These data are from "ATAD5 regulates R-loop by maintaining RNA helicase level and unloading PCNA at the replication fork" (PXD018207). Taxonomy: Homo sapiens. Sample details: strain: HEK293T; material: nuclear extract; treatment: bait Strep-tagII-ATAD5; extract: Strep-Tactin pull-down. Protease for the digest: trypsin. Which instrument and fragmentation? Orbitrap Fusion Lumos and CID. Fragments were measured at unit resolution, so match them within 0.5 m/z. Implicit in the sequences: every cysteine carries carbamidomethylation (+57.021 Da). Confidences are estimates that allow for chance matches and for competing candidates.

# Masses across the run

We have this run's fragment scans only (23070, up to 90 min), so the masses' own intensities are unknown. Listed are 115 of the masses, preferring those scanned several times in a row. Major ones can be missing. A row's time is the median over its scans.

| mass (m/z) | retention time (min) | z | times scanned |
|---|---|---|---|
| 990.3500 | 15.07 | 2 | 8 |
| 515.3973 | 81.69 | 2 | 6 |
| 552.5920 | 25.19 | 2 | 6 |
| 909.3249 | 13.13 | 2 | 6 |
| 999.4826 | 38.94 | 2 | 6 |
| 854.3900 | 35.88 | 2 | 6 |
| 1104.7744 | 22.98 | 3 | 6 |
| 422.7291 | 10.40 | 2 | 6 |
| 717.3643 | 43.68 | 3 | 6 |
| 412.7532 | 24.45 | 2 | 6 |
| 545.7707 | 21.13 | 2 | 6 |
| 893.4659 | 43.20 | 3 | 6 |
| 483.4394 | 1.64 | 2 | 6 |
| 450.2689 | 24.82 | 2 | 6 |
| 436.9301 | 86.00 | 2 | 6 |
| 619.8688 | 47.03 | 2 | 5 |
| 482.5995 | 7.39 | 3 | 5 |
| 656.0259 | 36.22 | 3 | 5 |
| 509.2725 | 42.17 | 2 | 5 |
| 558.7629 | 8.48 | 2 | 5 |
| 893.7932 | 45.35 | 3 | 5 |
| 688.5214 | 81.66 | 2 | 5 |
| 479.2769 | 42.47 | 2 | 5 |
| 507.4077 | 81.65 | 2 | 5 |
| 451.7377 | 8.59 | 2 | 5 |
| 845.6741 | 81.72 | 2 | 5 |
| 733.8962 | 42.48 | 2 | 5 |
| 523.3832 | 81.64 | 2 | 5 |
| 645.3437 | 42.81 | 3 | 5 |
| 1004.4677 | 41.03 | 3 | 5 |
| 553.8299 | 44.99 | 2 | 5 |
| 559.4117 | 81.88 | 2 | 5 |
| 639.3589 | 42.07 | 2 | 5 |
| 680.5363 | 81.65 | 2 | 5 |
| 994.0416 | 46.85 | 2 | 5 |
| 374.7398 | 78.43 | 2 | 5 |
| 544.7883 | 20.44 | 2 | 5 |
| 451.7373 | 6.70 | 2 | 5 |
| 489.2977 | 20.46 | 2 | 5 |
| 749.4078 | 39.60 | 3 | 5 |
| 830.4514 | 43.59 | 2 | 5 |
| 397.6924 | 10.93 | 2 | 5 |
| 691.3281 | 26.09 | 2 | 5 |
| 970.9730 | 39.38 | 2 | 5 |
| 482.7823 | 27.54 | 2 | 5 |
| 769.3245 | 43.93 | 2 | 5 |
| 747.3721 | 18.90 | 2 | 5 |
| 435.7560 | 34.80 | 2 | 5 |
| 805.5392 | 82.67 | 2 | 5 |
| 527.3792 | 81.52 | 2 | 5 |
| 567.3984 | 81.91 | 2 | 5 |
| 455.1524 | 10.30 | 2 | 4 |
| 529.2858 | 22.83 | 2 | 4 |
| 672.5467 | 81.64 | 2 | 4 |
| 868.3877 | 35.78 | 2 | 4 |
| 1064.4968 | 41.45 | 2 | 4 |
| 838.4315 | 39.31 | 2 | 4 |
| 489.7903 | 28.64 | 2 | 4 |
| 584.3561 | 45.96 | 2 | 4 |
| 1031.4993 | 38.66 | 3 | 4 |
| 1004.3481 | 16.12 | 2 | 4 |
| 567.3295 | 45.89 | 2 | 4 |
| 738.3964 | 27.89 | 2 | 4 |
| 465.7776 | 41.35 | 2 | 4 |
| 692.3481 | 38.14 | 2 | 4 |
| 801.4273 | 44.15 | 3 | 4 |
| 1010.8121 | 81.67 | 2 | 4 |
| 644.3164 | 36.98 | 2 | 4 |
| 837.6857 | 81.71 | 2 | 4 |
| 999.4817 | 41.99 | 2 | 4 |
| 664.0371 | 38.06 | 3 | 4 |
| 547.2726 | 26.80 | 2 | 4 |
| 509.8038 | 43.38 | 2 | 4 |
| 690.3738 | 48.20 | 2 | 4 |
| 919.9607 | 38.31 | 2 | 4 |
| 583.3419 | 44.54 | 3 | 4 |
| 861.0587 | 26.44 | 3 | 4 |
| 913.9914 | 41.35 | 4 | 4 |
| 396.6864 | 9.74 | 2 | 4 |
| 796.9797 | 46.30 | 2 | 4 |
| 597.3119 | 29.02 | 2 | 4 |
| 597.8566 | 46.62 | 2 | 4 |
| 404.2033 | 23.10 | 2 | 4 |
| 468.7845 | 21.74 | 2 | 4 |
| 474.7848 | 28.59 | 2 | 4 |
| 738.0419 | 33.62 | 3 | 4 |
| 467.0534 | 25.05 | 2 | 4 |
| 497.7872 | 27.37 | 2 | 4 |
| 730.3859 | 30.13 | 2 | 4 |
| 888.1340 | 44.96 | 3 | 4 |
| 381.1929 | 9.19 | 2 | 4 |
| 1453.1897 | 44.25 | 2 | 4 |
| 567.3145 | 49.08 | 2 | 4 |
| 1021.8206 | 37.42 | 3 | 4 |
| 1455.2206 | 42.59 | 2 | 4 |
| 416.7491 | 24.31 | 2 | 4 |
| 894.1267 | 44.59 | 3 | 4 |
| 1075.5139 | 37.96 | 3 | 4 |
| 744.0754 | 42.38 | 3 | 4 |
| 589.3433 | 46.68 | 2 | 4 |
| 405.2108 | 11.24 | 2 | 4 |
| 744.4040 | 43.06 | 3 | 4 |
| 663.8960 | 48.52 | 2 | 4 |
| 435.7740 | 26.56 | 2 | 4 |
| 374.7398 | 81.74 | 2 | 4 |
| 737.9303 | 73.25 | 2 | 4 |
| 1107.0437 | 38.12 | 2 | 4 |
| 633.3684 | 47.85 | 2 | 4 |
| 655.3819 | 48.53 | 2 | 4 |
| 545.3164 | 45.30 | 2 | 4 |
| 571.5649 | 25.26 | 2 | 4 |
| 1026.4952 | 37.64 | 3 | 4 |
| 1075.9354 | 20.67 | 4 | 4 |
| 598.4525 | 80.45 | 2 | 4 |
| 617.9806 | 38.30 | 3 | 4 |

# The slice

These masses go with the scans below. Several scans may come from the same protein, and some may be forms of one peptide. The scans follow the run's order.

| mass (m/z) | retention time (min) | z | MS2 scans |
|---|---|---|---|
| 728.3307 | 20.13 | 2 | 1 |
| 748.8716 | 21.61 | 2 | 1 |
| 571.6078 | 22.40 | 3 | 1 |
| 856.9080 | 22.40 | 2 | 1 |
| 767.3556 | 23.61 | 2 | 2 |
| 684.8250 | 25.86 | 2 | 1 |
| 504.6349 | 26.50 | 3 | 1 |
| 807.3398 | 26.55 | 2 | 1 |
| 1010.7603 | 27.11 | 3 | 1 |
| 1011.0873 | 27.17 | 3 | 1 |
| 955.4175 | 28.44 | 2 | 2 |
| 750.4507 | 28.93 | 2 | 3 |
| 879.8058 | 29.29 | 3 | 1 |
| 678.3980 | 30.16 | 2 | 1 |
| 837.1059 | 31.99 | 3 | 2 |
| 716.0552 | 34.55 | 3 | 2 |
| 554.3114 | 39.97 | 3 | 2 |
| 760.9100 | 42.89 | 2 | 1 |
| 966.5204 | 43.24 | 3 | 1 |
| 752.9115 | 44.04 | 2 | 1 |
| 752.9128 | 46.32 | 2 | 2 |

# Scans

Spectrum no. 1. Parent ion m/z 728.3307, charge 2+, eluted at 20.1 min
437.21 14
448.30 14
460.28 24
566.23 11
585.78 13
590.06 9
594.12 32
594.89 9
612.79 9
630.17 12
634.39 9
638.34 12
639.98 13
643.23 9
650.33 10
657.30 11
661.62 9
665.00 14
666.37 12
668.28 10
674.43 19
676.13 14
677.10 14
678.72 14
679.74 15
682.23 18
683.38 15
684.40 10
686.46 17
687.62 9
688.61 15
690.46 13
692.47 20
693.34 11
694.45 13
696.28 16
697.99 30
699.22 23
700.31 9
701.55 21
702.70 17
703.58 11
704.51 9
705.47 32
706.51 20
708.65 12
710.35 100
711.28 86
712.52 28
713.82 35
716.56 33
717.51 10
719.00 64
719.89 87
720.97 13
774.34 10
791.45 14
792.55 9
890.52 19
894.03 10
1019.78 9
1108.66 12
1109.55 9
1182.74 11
Labelled peaks: 437.21 (b3), 566.23 (b4), 719.00 (parent-H2O²⁺), 791.45 (y7), 792.55 (y7 iso1), 890.52 (y8), 1108.66 (b9), 1109.55 (b9 iso1), 1182.74 (y10)
Match: CLYEVGRDDNSK, 90%
Protein: ATPase family AAA domain-containing protein 5 (ATAD5, Q96QE3)

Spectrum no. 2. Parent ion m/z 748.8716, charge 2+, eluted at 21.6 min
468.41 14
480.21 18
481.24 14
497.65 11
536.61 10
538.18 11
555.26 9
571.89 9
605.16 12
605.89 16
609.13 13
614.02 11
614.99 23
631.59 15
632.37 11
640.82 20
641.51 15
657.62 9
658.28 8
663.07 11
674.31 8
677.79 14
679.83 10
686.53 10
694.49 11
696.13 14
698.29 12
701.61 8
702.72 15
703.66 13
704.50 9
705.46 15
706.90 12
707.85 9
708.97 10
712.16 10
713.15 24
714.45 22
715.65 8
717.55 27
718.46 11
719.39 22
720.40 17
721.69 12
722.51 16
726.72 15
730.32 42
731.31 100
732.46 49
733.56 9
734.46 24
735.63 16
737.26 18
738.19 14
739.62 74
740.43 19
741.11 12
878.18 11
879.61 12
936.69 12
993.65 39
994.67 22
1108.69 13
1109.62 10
Labelled peaks: 631.59 (y5), 739.62 (parent-H2O²⁺), 879.61 (y7), 936.69 (y8), 993.65 (y9), 994.67 (y9 iso1), 1108.69 (y10), 1109.62 (y10 iso1)
Match: SEATDGGFTSQIRK, 99%
Protein: ATPase family AAA domain-containing protein 5 (ATAD5, Q96QE3)

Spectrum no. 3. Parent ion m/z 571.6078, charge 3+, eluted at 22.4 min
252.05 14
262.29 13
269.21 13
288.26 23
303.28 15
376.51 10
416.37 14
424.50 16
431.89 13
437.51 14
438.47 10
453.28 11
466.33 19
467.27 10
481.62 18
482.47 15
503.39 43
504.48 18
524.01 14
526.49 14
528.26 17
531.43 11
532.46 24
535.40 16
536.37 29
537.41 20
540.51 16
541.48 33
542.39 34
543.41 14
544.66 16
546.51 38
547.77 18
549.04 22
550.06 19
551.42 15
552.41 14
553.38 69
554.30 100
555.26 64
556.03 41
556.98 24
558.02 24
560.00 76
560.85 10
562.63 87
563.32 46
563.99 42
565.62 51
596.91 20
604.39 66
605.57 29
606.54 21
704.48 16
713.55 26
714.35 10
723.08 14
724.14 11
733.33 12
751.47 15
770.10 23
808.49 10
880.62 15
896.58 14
Labelled peaks: 288.26 (y2), 416.37 (y3), 453.28 (b9²⁺), 503.39 (y4), 504.48 (y4 iso1), 541.48 (y10²⁺), 546.51 (b11-H2O²⁺), 565.62 (parent-H2O³⁺), 604.39 (y5), 605.57 (y5 iso1), 713.55 (b14²⁺), 733.33 (b7), 751.47 (y6), 770.10 (b15²⁺), 808.49 (y7)
Match: SEKSEATDGGFTSQIR, 99%
Protein: ATPase family AAA domain-containing protein 5 (ATAD5, Q96QE3)

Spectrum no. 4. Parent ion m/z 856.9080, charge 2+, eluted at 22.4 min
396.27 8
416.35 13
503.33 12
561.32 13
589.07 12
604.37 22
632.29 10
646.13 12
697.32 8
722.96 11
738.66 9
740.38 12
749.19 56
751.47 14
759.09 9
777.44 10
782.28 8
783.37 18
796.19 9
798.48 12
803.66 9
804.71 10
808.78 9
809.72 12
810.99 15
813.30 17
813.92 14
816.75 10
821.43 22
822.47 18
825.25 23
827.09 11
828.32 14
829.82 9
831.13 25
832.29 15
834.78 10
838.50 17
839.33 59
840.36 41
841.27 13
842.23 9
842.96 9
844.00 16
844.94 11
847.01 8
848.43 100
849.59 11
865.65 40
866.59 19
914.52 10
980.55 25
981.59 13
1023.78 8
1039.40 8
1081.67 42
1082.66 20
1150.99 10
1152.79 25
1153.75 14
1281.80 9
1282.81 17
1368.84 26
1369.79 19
The same neutral mass as scan 3, in a different charge state and at about the same time. The peaks in common include that scan's y3, y4, y6 and y7.
Labelled peaks: 416.35 (y3), 503.33 (y4), 561.32 (b5), 604.37 (y5 or a6), 632.29 (b6), 749.19 (y14²⁺), 751.47 (y6), 808.78 (y7), 865.65 (y8), 866.59 (y8 iso1), 980.55 (y9), 981.59 (y9 iso1), 1081.67 (y10), 1082.66 (y10 iso1), 1152.79 (y11), 1153.75 (y11 iso1), 1281.80 (y12), 1368.84 (y13), 1369.79 (y13 iso1)
Match: SEKSEATDGGFTSQIR, 99%
Protein: ATPase family AAA domain-containing protein 5 (ATAD5, Q96QE3)

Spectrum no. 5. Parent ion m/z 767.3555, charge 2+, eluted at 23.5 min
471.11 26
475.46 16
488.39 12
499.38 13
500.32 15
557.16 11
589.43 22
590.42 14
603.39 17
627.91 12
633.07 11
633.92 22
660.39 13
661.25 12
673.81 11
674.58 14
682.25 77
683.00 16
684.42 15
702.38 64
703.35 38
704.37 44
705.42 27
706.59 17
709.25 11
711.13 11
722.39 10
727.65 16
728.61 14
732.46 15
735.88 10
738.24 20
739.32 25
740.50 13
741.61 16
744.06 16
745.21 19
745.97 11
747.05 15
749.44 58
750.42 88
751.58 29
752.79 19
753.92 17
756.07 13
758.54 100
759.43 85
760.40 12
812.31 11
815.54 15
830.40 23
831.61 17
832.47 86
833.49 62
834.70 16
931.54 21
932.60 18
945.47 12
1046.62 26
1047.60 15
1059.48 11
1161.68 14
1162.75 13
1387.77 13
Labelled peaks: 475.46 (y4), 488.39 (b5), 589.43 (y5), 603.39 (b6), 682.25 (y12²⁺), 684.42 (b7-H2O), 702.38 (b7), 703.35 (b7 iso1), 704.37 (y6), 758.54 (parent-H2O²⁺), 812.31 (b8-H2O), 830.40 (b8), 832.47 (y7), 931.54 (y8), 945.47 (b9), 1046.62 (y9), 1047.60 (y9 iso1), 1059.48 (b10), 1161.68 (y10), 1387.77 (b13)
Match: GIDSDDVQDNSQLK, 99%
Protein: ATPase family AAA domain-containing protein 5 (ATAD5, Q96QE3)

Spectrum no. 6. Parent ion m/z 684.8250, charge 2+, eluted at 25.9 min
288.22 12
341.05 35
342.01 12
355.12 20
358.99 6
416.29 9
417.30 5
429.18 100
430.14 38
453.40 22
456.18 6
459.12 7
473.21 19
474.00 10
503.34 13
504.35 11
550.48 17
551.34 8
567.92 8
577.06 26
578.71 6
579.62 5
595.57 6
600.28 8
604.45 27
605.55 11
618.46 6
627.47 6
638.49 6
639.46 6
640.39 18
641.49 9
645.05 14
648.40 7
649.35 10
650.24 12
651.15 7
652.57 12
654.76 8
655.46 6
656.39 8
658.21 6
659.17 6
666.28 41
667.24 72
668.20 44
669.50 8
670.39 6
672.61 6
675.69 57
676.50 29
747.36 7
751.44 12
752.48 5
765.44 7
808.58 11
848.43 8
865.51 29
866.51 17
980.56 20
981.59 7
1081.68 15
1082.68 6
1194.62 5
Against scan 2, this peptide measures about 128.09 Da lighter. Moved by the same mass: scan 2's y5 to 503.34 (y4 here), y7 to 751.44 (y6 here), y8 to 808.58 (y7 here), y9 to 865.51 (y8 here), y10 to 980.56 (y9 here).
Labelled peaks: 288.22 (b3 or y2), 416.29 (y3), 503.34 (y4), 577.06 (y11²⁺), 600.28 (b7-H2O), 604.45 (y5), 605.55 (y5 iso1), 618.46 (b7), 675.69 (parent-H2O²⁺), 747.36 (b8-H2O), 751.44 (y6), 752.48 (y6 iso1), 765.44 (b8), 808.58 (y7), 848.43 (b9-H2O), 865.51 (y8), 980.56 (y9), 981.59 (y9 iso1), 1081.68 (y10), 1082.68 (y10 iso1), 1194.62 (b12)
Match: SEATDGGFTSQIR, 99%
Protein: ATPase family AAA domain-containing protein 5 (ATAD5, Q96QE3)

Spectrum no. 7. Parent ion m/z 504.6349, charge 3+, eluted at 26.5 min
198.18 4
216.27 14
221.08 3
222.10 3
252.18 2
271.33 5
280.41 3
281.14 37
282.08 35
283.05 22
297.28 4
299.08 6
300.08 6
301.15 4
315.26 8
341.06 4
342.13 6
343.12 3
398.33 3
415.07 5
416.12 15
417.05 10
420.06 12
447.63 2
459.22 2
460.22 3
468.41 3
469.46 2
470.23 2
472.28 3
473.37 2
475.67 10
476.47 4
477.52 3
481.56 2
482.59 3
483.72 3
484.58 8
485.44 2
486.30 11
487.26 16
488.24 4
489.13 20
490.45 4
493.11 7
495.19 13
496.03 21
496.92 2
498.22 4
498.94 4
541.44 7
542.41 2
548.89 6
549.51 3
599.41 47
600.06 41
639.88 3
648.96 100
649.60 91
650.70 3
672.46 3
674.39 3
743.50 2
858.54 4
Labelled peaks: 198.18 (b2-H2O), 216.27 (b2), 297.28 (b3-H2O), 315.26 (b3), 398.33 (b4-H2O), 416.12 (b4), 420.06 (y7²⁺), 484.58 (y8²⁺), 486.30 (b9²⁺), 541.44 (y4), 542.41 (y4 iso1), 548.89 (y9²⁺), 599.41 (y10²⁺), 648.96 (y11²⁺), 674.39 (b6), 858.54 (b8)
Match: SKVTEEIAIPLRR, 99%
Protein: ATPase family AAA domain-containing protein 5 (ATAD5, Q96QE3)

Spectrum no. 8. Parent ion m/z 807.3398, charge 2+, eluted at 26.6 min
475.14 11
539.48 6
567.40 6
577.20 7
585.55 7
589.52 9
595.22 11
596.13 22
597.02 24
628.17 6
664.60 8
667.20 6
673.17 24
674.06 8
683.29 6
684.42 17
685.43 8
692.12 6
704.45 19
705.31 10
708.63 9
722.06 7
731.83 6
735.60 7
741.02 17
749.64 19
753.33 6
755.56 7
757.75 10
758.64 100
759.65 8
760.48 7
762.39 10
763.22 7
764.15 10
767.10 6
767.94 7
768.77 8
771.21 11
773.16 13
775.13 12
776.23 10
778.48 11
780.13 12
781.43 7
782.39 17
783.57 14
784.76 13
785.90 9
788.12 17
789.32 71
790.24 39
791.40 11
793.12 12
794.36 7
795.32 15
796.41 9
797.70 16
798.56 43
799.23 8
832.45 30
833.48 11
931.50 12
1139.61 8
Compared with scan 5, the neutral mass is about 79.97 Da heavier. Shared peaks include that scan's y4, y5, y6, y7 and y8. Moved by the same mass: that scan's b6 to 683.29, b7 to 782.39, b10 to 1139.61.
Labelled peaks: 475.14 (y4), 589.52 (y5), 683.29 (b6), 684.42 (b7-H3PO4), 685.43 (b7-H3PO4 iso1), 704.45 (y6), 705.31 (y6 iso1), 758.64 (parent-H3PO4²⁺), 782.39 (b7), 798.56 (parent-H2O²⁺), 832.45 (y7), 833.48 (y7 iso1), 931.50 (y8), 1139.61 (b10)
Match: GIDS[Phospho]DDVQDNSQLK, 95%
Protein: ATPase family AAA domain-containing protein 5 (ATAD5, Q96QE3)

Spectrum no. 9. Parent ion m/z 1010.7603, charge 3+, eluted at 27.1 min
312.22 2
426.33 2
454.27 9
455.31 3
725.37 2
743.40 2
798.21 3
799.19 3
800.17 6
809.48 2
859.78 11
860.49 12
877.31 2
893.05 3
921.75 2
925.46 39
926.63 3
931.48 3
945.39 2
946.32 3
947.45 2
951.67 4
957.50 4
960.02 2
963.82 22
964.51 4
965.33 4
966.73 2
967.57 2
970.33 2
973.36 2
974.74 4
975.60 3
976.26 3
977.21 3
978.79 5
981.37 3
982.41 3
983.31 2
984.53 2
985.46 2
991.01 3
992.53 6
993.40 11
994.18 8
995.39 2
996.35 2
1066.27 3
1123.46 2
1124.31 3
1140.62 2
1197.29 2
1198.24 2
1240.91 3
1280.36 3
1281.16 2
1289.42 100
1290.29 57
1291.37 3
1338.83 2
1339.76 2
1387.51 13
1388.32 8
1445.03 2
Labelled peaks: 454.27 (b5), 455.31 (b5 iso1), 859.78 (y22³⁺), 925.46 (y24³⁺), 946.32 (b18²⁺), 963.82 (y25³⁺), 1066.27 (y18²⁺), 1123.46 (y19²⁺), 1289.42 (y22²⁺), 1387.51 (y24²⁺)
Match: AADPVPSFDESSQDTSEKSQDCDVQCK, 90%
Protein: ATPase family AAA domain-containing protein 5 (ATAD5, Q96QE3)

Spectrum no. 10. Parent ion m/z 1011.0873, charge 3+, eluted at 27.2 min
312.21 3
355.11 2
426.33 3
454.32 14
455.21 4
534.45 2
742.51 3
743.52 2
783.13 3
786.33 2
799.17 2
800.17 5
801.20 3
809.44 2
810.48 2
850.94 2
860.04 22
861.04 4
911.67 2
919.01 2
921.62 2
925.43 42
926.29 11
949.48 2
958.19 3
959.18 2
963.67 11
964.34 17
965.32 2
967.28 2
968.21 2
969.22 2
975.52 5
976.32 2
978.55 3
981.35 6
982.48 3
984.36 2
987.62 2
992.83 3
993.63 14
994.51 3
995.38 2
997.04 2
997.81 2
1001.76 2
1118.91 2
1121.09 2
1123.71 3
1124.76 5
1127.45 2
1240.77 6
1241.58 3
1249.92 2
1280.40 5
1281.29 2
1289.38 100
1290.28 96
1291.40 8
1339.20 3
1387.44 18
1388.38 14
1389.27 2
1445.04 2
Labelled peaks: 426.33 (a5), 454.32 (b5), 455.21 (b5 iso1), 860.04 (y22³⁺), 925.43 (y24³⁺), 949.48 (y16-H2O²⁺), 963.67 (y25³⁺), 1289.38 (y22²⁺), 1339.20 (y23²⁺), 1387.44 (y24²⁺)
Match: AADPVPSFDESSQDTSEKSQ[Deamidated]DCDVQCK, 40% / AADPVPSFDESSQDTSEKSQDCDVQ[Deamidated]CK, 25% / AADPVPSFDESSQ[Deamidated]DTSEKSQDCDVQCK, 15% / something unlisted, 20%
Protein: ATPase family AAA domain-containing protein 5 (ATAD5, Q96QE3), if the peptide is right

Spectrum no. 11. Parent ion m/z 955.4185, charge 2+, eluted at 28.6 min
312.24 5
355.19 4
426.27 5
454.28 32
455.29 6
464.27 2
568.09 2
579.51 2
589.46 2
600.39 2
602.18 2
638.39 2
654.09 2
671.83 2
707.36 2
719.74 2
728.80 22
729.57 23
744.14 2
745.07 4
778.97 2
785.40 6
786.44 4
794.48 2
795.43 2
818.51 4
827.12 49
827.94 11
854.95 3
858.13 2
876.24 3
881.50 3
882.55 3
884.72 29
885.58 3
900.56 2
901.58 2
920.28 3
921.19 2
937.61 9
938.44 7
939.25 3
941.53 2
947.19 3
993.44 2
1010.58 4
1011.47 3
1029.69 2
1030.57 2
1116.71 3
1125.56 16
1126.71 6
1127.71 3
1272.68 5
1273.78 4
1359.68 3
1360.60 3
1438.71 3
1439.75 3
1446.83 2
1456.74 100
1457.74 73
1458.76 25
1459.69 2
Relative to scan 9, this peptide measures about 1120.44 Da lighter. Recurring here: that scan's b5. Moved by the same mass, divided by the ion's charge: that scan's y22²⁺ to 728.80 (y13²⁺ here), y24²⁺ to 827.12 (y15²⁺ here).
Labelled peaks: 355.19 (b4), 426.27 (a5), 454.28 (b5), 455.29 (b5 iso1), 638.39 (b7), 728.80 (y13²⁺), 785.40 (b8), 786.44 (b8 iso1), 794.48 (y7), 827.12 (y15²⁺), 881.50 (y8), 882.55 (b9-H2O), 884.72 (y16²⁺), 900.56 (b9), 901.58 (b9 iso1), 920.28 (y17²⁺), 1010.58 (y9), 1116.71 (b11), 1125.56 (y10), 1126.71 (y10 iso1), 1272.68 (y11), 1273.78 (y11 iso1), 1359.68 (y12), 1360.60 (y12 iso1), 1438.71 (y13-H2O), 1439.75 (y13-NH3), 1456.74 (y13), 1457.74 (y13 iso1)
Match: AADPVPSFDESSQDTSEK, 99%
Protein: ATPase family AAA domain-containing protein 5 (ATAD5, Q96QE3)

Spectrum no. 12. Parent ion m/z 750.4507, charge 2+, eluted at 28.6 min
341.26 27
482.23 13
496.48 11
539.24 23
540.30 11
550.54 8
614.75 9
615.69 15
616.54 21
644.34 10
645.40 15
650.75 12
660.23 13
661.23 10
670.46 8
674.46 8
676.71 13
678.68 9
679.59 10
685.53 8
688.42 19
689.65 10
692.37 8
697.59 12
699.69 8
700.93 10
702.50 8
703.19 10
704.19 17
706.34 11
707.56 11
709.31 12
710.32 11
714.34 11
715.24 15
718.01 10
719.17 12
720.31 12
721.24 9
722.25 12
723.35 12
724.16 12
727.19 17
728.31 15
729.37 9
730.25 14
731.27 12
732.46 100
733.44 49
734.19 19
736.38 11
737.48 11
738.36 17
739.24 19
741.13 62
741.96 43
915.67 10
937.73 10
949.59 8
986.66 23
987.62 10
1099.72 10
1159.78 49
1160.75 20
Labelled peaks: 341.26 (y3), 496.48 (b5-H2O), 550.54 (y10²⁺), 670.46 (y6-H2O), 685.53 (a7), 688.42 (y6), 741.13 (parent-H2O²⁺), 915.67 (y8), 949.59 (b9), 986.66 (y9), 987.62 (y9 iso1), 1099.72 (y10), 1159.78 (b11), 1160.75 (b11 iso1)
Match: TVTVLAQVHPIPPK, 99%
Protein: ATPase family AAA domain-containing protein 5 (ATAD5, Q96QE3)

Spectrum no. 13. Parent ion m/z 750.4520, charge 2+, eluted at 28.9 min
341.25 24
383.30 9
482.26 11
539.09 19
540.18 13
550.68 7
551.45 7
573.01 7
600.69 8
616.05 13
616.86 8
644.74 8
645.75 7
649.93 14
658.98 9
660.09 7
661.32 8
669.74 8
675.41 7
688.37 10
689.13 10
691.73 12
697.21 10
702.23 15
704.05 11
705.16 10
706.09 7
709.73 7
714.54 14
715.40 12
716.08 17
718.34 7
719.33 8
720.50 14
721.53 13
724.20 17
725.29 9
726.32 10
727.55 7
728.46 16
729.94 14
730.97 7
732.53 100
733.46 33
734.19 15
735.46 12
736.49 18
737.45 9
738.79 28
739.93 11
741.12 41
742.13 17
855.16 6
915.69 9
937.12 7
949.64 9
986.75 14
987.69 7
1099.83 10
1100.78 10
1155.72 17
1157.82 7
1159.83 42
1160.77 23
Same precursor as scan 12 and at about the same time. Shared peaks include scan 12's b9, b11, y3, y6, y8, y9, y10 and y10²⁺.
Labelled peaks: 341.25 (y3), 383.30 (b4-H2O), 550.68 (y10²⁺), 551.45 (y5), 688.37 (y6), 741.12 (parent-H2O²⁺), 915.69 (y8), 949.64 (b9), 986.75 (y9), 987.69 (y9 iso1), 1099.83 (y10), 1159.83 (b11), 1160.77 (b11 iso1)
Match: TVTVLAQVHPIPPK, 99%
Protein: ATPase family AAA domain-containing protein 5 (ATAD5, Q96QE3)

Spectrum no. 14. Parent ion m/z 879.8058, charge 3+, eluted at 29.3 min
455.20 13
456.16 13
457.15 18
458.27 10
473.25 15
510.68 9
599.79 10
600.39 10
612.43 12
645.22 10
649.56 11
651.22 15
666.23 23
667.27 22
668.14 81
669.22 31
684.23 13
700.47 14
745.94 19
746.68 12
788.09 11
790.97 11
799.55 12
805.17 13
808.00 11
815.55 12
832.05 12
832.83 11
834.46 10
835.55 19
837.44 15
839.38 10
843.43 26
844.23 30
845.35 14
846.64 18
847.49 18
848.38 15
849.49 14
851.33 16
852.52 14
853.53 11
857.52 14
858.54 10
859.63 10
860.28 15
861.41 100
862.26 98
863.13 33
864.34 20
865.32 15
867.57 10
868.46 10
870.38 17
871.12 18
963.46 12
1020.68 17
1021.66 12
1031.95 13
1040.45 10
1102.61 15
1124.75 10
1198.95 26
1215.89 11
Labelled peaks: 1020.68 (y9), 1021.66 (y9 iso1), 1102.61 (b10), 1198.95 (y22²⁺)
Match: KLSETEDSVIIIDSSPTALKHPEK, 90%
Protein: ATPase family AAA domain-containing protein 5 (ATAD5, Q96QE3)

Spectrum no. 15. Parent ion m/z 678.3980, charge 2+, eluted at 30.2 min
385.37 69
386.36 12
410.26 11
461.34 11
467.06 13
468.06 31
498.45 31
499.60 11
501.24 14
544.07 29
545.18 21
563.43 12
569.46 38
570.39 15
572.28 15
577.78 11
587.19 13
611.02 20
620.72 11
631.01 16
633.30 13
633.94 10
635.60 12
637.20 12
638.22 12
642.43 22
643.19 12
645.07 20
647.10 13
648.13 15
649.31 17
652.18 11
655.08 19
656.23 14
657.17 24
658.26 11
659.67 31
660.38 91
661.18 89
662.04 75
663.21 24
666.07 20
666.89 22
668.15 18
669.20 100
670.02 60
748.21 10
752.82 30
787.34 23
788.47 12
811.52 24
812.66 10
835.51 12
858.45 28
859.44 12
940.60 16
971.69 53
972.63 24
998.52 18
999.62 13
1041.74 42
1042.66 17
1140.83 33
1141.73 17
Labelled peaks: 385.37 (y3), 386.36 (y3 iso1), 498.45 (y4), 499.60 (y4 iso1), 569.46 (y5), 570.39 (y5 iso1), 669.20 (parent-H2O²⁺), 787.34 (b7), 788.47 (b7 iso1), 811.52 (y7), 812.66 (y7 iso1), 858.45 (b8), 859.44 (b8 iso1), 940.60 (y8), 971.69 (b9), 972.63 (b9 iso1), 1041.74 (y9), 1042.66 (y9 iso1), 1140.83 (y10), 1141.73 (y10 iso1)
Match: SKVTEEIAIPLR, 99%
Protein: ATPase family AAA domain-containing protein 5 (ATAD5, Q96QE3)

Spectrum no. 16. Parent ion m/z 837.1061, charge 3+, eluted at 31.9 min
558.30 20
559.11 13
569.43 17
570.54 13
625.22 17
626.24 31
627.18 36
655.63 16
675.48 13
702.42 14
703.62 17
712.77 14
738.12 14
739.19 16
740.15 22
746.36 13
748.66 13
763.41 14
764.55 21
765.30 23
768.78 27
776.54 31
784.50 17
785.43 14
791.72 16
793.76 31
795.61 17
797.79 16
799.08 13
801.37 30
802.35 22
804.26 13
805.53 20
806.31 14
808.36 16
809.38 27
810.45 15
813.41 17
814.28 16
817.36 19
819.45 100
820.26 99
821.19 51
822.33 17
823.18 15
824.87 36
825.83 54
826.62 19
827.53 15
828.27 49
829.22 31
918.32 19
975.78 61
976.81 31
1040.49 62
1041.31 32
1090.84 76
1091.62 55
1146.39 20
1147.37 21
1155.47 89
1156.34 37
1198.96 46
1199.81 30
Labelled peaks: 655.63 (y12²⁺), 768.78 (y14²⁺), 793.76 (b15²⁺), 824.87 (y15²⁺), 918.32 (y17²⁺), 975.78 (y18²⁺), 1040.49 (y19²⁺), 1090.84 (y20²⁺), 1155.47 (y21²⁺), 1198.96 (y22²⁺)
Match: LSETEDSVIIIDSSPTALKHPEK, 90%
Protein: ATPase family AAA domain-containing protein 5 (ATAD5, Q96QE3)

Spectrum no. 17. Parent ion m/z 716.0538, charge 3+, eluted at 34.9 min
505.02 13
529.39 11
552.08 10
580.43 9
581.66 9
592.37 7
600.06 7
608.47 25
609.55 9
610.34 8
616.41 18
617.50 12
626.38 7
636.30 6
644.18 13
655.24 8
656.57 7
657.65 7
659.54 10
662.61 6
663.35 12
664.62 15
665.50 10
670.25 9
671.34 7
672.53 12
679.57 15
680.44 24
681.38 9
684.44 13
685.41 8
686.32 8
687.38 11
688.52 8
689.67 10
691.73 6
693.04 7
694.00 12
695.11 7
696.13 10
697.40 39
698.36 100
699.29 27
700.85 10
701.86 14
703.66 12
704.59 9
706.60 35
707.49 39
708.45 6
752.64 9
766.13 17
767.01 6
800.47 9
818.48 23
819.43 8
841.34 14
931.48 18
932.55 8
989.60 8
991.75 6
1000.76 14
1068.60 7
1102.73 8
Labelled peaks: 529.39 (y5), 552.08 (b10²⁺), 608.47 (b11²⁺), 616.41 (y6), 672.53 (y13²⁺), 766.13 (b14²⁺), 800.47 (y8-H2O or b15-H2O²⁺), 818.48 (y8), 819.43 (y8 iso1), 931.48 (y9), 932.55 (y9 iso1), 989.60 (b9), 991.75 (b19-H2O²⁺), 1000.76 (b19²⁺ or y19-H2O²⁺)
Match: KLSETEDSVIIIDSSPTALK, 99%
Protein: ATPase family AAA domain-containing protein 5 (ATAD5, Q96QE3)

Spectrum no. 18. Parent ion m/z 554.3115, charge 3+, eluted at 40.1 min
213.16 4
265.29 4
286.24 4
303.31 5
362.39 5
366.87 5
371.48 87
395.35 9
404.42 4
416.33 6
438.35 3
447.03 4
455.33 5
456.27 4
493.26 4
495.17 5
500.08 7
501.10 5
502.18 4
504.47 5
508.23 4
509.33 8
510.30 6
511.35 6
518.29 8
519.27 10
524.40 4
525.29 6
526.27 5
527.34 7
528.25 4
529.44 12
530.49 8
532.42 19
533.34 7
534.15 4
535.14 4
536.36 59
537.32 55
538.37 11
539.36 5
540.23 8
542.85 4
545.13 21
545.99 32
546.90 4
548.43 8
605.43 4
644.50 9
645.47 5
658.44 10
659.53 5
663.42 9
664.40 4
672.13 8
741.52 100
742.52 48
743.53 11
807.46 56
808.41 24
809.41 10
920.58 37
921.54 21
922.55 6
Labelled peaks: 265.29 (y4²⁺), 286.24 (y2-NH3), 303.31 (y2), 371.48 (y6²⁺), 395.35 (b7-H2O²⁺), 404.42 (b7²⁺), 416.33 (y3), 509.33 (b9²⁺), 529.44 (y4), 532.42 (b4), 533.34 (b4 iso1), 644.50 (y5), 663.42 (b5), 664.40 (b5 iso1), 741.52 (y6), 742.52 (y6 iso1), 807.46 (b7), 808.41 (b7 iso1), 920.58 (b8), 921.54 (b8 iso1)
Match: RDFLMSGLPDLLKR, 99%
Protein: ATPase family AAA domain-containing protein 5 (ATAD5, Q96QE3)

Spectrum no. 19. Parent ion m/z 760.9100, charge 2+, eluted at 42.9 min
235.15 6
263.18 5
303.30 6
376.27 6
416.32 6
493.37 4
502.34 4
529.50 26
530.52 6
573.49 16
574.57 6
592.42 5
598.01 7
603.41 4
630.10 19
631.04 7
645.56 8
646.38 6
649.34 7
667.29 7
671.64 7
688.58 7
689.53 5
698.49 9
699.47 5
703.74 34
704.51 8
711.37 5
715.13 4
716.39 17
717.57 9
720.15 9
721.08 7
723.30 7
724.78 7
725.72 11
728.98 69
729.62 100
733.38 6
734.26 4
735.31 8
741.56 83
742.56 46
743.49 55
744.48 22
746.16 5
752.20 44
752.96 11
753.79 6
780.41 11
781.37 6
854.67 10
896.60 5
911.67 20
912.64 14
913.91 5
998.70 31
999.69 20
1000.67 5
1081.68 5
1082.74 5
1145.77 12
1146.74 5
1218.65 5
Compared with scan 18, the neutral mass is about 140.11 Da lighter. The peaks in common include that scan's y2, y3, y4 and y6. Moved by the same mass: that scan's b7 to 667.29 (b6 here), b8 to 780.41 (b7 here).
Labelled peaks: 235.15 (a2), 263.18 (b2), 303.30 (y2), 376.27 (b3), 416.32 (y3), 529.50 (y4), 530.52 (y4 iso1), 573.49 (y10²⁺), 592.42 (b5-H2O), 630.10 (y11²⁺), 649.34 (b6-H2O), 667.29 (b6), 703.74 (y12²⁺), 741.56 (y6), 742.56 (y6 iso1), 752.20 (parent-H2O²⁺), 780.41 (b7), 781.37 (b7 iso1), 854.67 (y7), 911.67 (y8), 912.64 (y8 iso1), 998.70 (y9), 999.69 (y9 iso1), 1145.77 (y10), 1146.74 (y10 iso1), 1218.65 (b11)
Match: DFLM[Oxidation]SGLPDLLKR, 99%
Protein: ATPase family AAA domain-containing protein 5 (ATAD5, Q96QE3)

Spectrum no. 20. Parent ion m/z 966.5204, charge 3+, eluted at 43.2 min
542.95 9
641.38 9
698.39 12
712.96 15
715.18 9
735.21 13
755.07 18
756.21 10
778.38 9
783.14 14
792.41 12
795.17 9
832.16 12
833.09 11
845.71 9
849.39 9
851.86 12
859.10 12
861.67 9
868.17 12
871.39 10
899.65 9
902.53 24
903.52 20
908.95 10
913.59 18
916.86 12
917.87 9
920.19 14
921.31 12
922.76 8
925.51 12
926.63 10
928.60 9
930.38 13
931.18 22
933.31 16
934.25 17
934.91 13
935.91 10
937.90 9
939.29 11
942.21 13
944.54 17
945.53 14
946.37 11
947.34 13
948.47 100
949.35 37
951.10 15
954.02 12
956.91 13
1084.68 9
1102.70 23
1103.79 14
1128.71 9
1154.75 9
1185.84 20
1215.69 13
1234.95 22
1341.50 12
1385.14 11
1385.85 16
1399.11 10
Labelled peaks: 641.38 (b6), 845.71 (y8), 871.39 (y17²⁺), 902.53 (y9), 1102.70 (y11), 1103.79 (y11 iso1), 1128.71 (y21²⁺ or a10), 1215.69 (y12), 1234.95 (y23²⁺), 1341.50 (y25²⁺), 1385.85 (y14)
Match: KSNVVIQEEELELAVLEAGSSEAVKPK picked at isotope +1, 40% / KSNVVIQ[Deamidated]EEELELAVLEAGSSEAVKPK, 30% / something unlisted, 30%
Protein: ATPase family AAA domain-containing protein 5 (ATAD5, Q96QE3), if the peptide is right

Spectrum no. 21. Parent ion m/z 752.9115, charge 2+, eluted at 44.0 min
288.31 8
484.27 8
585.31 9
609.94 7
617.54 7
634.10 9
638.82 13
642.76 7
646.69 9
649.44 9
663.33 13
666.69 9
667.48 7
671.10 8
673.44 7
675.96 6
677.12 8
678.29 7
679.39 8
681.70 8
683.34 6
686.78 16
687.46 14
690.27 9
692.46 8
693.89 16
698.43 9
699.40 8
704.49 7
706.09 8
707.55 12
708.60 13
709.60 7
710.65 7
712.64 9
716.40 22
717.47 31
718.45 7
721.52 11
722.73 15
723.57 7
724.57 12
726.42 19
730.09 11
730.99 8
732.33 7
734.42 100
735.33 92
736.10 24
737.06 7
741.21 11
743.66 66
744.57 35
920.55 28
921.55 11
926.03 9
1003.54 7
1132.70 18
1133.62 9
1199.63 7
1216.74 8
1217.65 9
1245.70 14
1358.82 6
Against scan 18, the neutral mass is about 156.10 Da lighter. Recurring here: that scan's b5 and b8. Shifted by that mass: that scan's y6 to 585.31 (y5 here).
Labelled peaks: 585.31 (y5), 617.54 (y11²⁺), 663.33 (b5), 698.43 (y6), 732.33 (b6-H2O), 743.66 (parent-H2O²⁺), 920.55 (b8), 921.55 (b8 iso1), 1132.70 (b10), 1133.62 (b10 iso1), 1216.74 (y11-NH3), 1217.65 (a11), 1245.70 (b11), 1358.82 (b12)
Match: RDFLMSGLPDLLK, 98%
Protein: ATPase family AAA domain-containing protein 5 (ATAD5, Q96QE3)

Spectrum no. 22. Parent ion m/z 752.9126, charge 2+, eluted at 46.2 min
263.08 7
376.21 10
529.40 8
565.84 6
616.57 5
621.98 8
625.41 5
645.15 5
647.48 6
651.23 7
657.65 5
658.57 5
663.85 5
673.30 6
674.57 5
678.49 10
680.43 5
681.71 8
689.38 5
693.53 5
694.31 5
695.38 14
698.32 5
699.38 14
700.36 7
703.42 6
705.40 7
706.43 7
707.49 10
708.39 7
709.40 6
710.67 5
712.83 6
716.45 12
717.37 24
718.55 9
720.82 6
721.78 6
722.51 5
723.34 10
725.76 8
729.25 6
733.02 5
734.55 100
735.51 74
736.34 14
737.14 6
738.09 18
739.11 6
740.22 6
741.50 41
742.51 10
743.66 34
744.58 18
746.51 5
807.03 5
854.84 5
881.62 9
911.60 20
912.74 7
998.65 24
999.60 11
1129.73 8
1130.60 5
Compared with scan 19, this peptide measures about 15.99 Da lighter. Recurring here: scan 19's b2, b3, y4, y6, y8 and y9. Moved by the same mass, divided by the ion's charge: that scan's b6 to 651.23, y10 to 1129.73, y11²⁺ to 621.98, y12²⁺ to 695.38.
Labelled peaks: 263.08 (b2), 376.21 (b3), 529.40 (y4), 621.98 (y11²⁺), 651.23 (b6), 695.38 (y12²⁺), 741.50 (y6), 742.51 (y6 iso1), 743.66 (parent-H2O²⁺), 746.51 (b7-H2O), 911.60 (y8), 912.74 (y8 iso1), 998.65 (y9), 999.60 (y9 iso1), 1129.73 (y10), 1130.60 (y10 iso1)
Match: DFLMSGLPDLLKR, 99%
Protein: ATPase family AAA domain-containing protein 5 (ATAD5, Q96QE3)

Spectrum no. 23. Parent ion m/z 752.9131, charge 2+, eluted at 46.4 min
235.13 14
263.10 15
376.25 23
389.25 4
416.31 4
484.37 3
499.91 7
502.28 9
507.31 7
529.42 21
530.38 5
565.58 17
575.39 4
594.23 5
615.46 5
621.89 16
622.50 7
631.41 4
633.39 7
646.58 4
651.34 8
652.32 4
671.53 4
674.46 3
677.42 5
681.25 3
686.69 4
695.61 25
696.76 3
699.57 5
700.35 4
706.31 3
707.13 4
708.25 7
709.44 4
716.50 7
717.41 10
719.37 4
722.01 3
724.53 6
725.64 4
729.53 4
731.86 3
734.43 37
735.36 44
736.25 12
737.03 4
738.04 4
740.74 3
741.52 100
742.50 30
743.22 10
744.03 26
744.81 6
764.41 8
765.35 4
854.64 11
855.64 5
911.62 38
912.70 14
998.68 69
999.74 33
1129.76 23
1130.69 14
Same precursor as scan 22 and at about the same time. Recurring here: that scan's b6, y4, y6, y8, y9, y10, y11²⁺ and y12²⁺.
Labelled peaks: 235.13 (a2), 263.10 (b2), 376.25 (b3), 416.31 (y3), 499.91 (y9²⁺), 507.31 (b4), 529.42 (y4), 530.38 (y4 iso1), 565.58 (y10²⁺), 594.23 (b5), 621.89 (y11²⁺), 633.39 (b6-H2O), 651.34 (b6), 652.32 (b6 iso1), 695.61 (y12²⁺), 724.53 (y6-NH3), 741.52 (y6), 742.50 (y6 iso1), 744.03 (parent-H2O²⁺), 764.41 (b7), 765.35 (b7 iso1), 854.64 (y7), 855.64 (y7 iso1), 911.62 (y8), 912.70 (y8 iso1), 998.68 (y9), 999.74 (y9 iso1), 1129.76 (y10), 1130.69 (y10 iso1)
Match: DFLMSGLPDLLKR, 99%
Protein: ATPase family AAA domain-containing protein 5 (ATAD5, Q96QE3)

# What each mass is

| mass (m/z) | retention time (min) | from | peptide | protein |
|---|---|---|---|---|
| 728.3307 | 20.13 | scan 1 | CLYEVGRDDNSK | ATAD5 |
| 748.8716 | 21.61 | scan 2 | SEATDGGFTSQIRK | ATAD5 |
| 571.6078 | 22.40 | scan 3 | SEKSEATDGGFTSQIR | ATAD5 |
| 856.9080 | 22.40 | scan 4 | SEKSEATDGGFTSQIR | ATAD5 |
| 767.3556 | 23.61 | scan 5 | GIDSDDVQDNSQLK | ATAD5 |
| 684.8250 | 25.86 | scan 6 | SEATDGGFTSQIR | ATAD5 |
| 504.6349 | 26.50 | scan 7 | SKVTEEIAIPLRR | ATAD5 |
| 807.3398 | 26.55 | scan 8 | GIDS[Phospho]DDVQDNSQLK | ATAD5 |
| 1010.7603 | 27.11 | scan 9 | AADPVPSFDESSQDTSEKSQDCDVQCK | ATAD5 |
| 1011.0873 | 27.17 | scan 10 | AADPVPSFDESSQDTSEKSQ[Deamidated]DCDVQCK (only a guess) | ATAD5, if the peptide is right |
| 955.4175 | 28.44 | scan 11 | AADPVPSFDESSQDTSEK | ATAD5 |
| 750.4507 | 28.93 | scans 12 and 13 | TVTVLAQVHPIPPK | ATAD5 |
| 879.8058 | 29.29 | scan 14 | KLSETEDSVIIIDSSPTALKHPEK | ATAD5 |
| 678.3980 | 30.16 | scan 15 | SKVTEEIAIPLR | ATAD5 |
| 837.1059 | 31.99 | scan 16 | LSETEDSVIIIDSSPTALKHPEK | ATAD5 |
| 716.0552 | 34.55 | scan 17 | KLSETEDSVIIIDSSPTALK | ATAD5 |
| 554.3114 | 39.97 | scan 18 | RDFLMSGLPDLLKR | ATAD5 |
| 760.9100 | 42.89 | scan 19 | DFLM[Oxidation]SGLPDLLKR | ATAD5 |
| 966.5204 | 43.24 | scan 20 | KSNVVIQEEELELAVLEAGSSEAVKPK picked at isotope +1 (only a guess) | ATAD5, if the peptide is right |
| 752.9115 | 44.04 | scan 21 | RDFLMSGLPDLLK | ATAD5 |
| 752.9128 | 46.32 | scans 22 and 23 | DFLMSGLPDLLKR | ATAD5 |

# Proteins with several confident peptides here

- Scans 1, 2, 3, 4, 5, 6, 7, 8, 9, 11, 12, 13, 14, 15, 16, 17, 18, 19, 21, 22 and 23: 16 peptides of ATPase family AAA domain-containing protein 5 (ATAD5, Q96QE3). These scans cover residues 321-334, 433-444, 611-624, 676-692, 718-730, 742-765, 806-832 and 835-848 of its 1844 residues. Scans 10 and 20 may belong here too.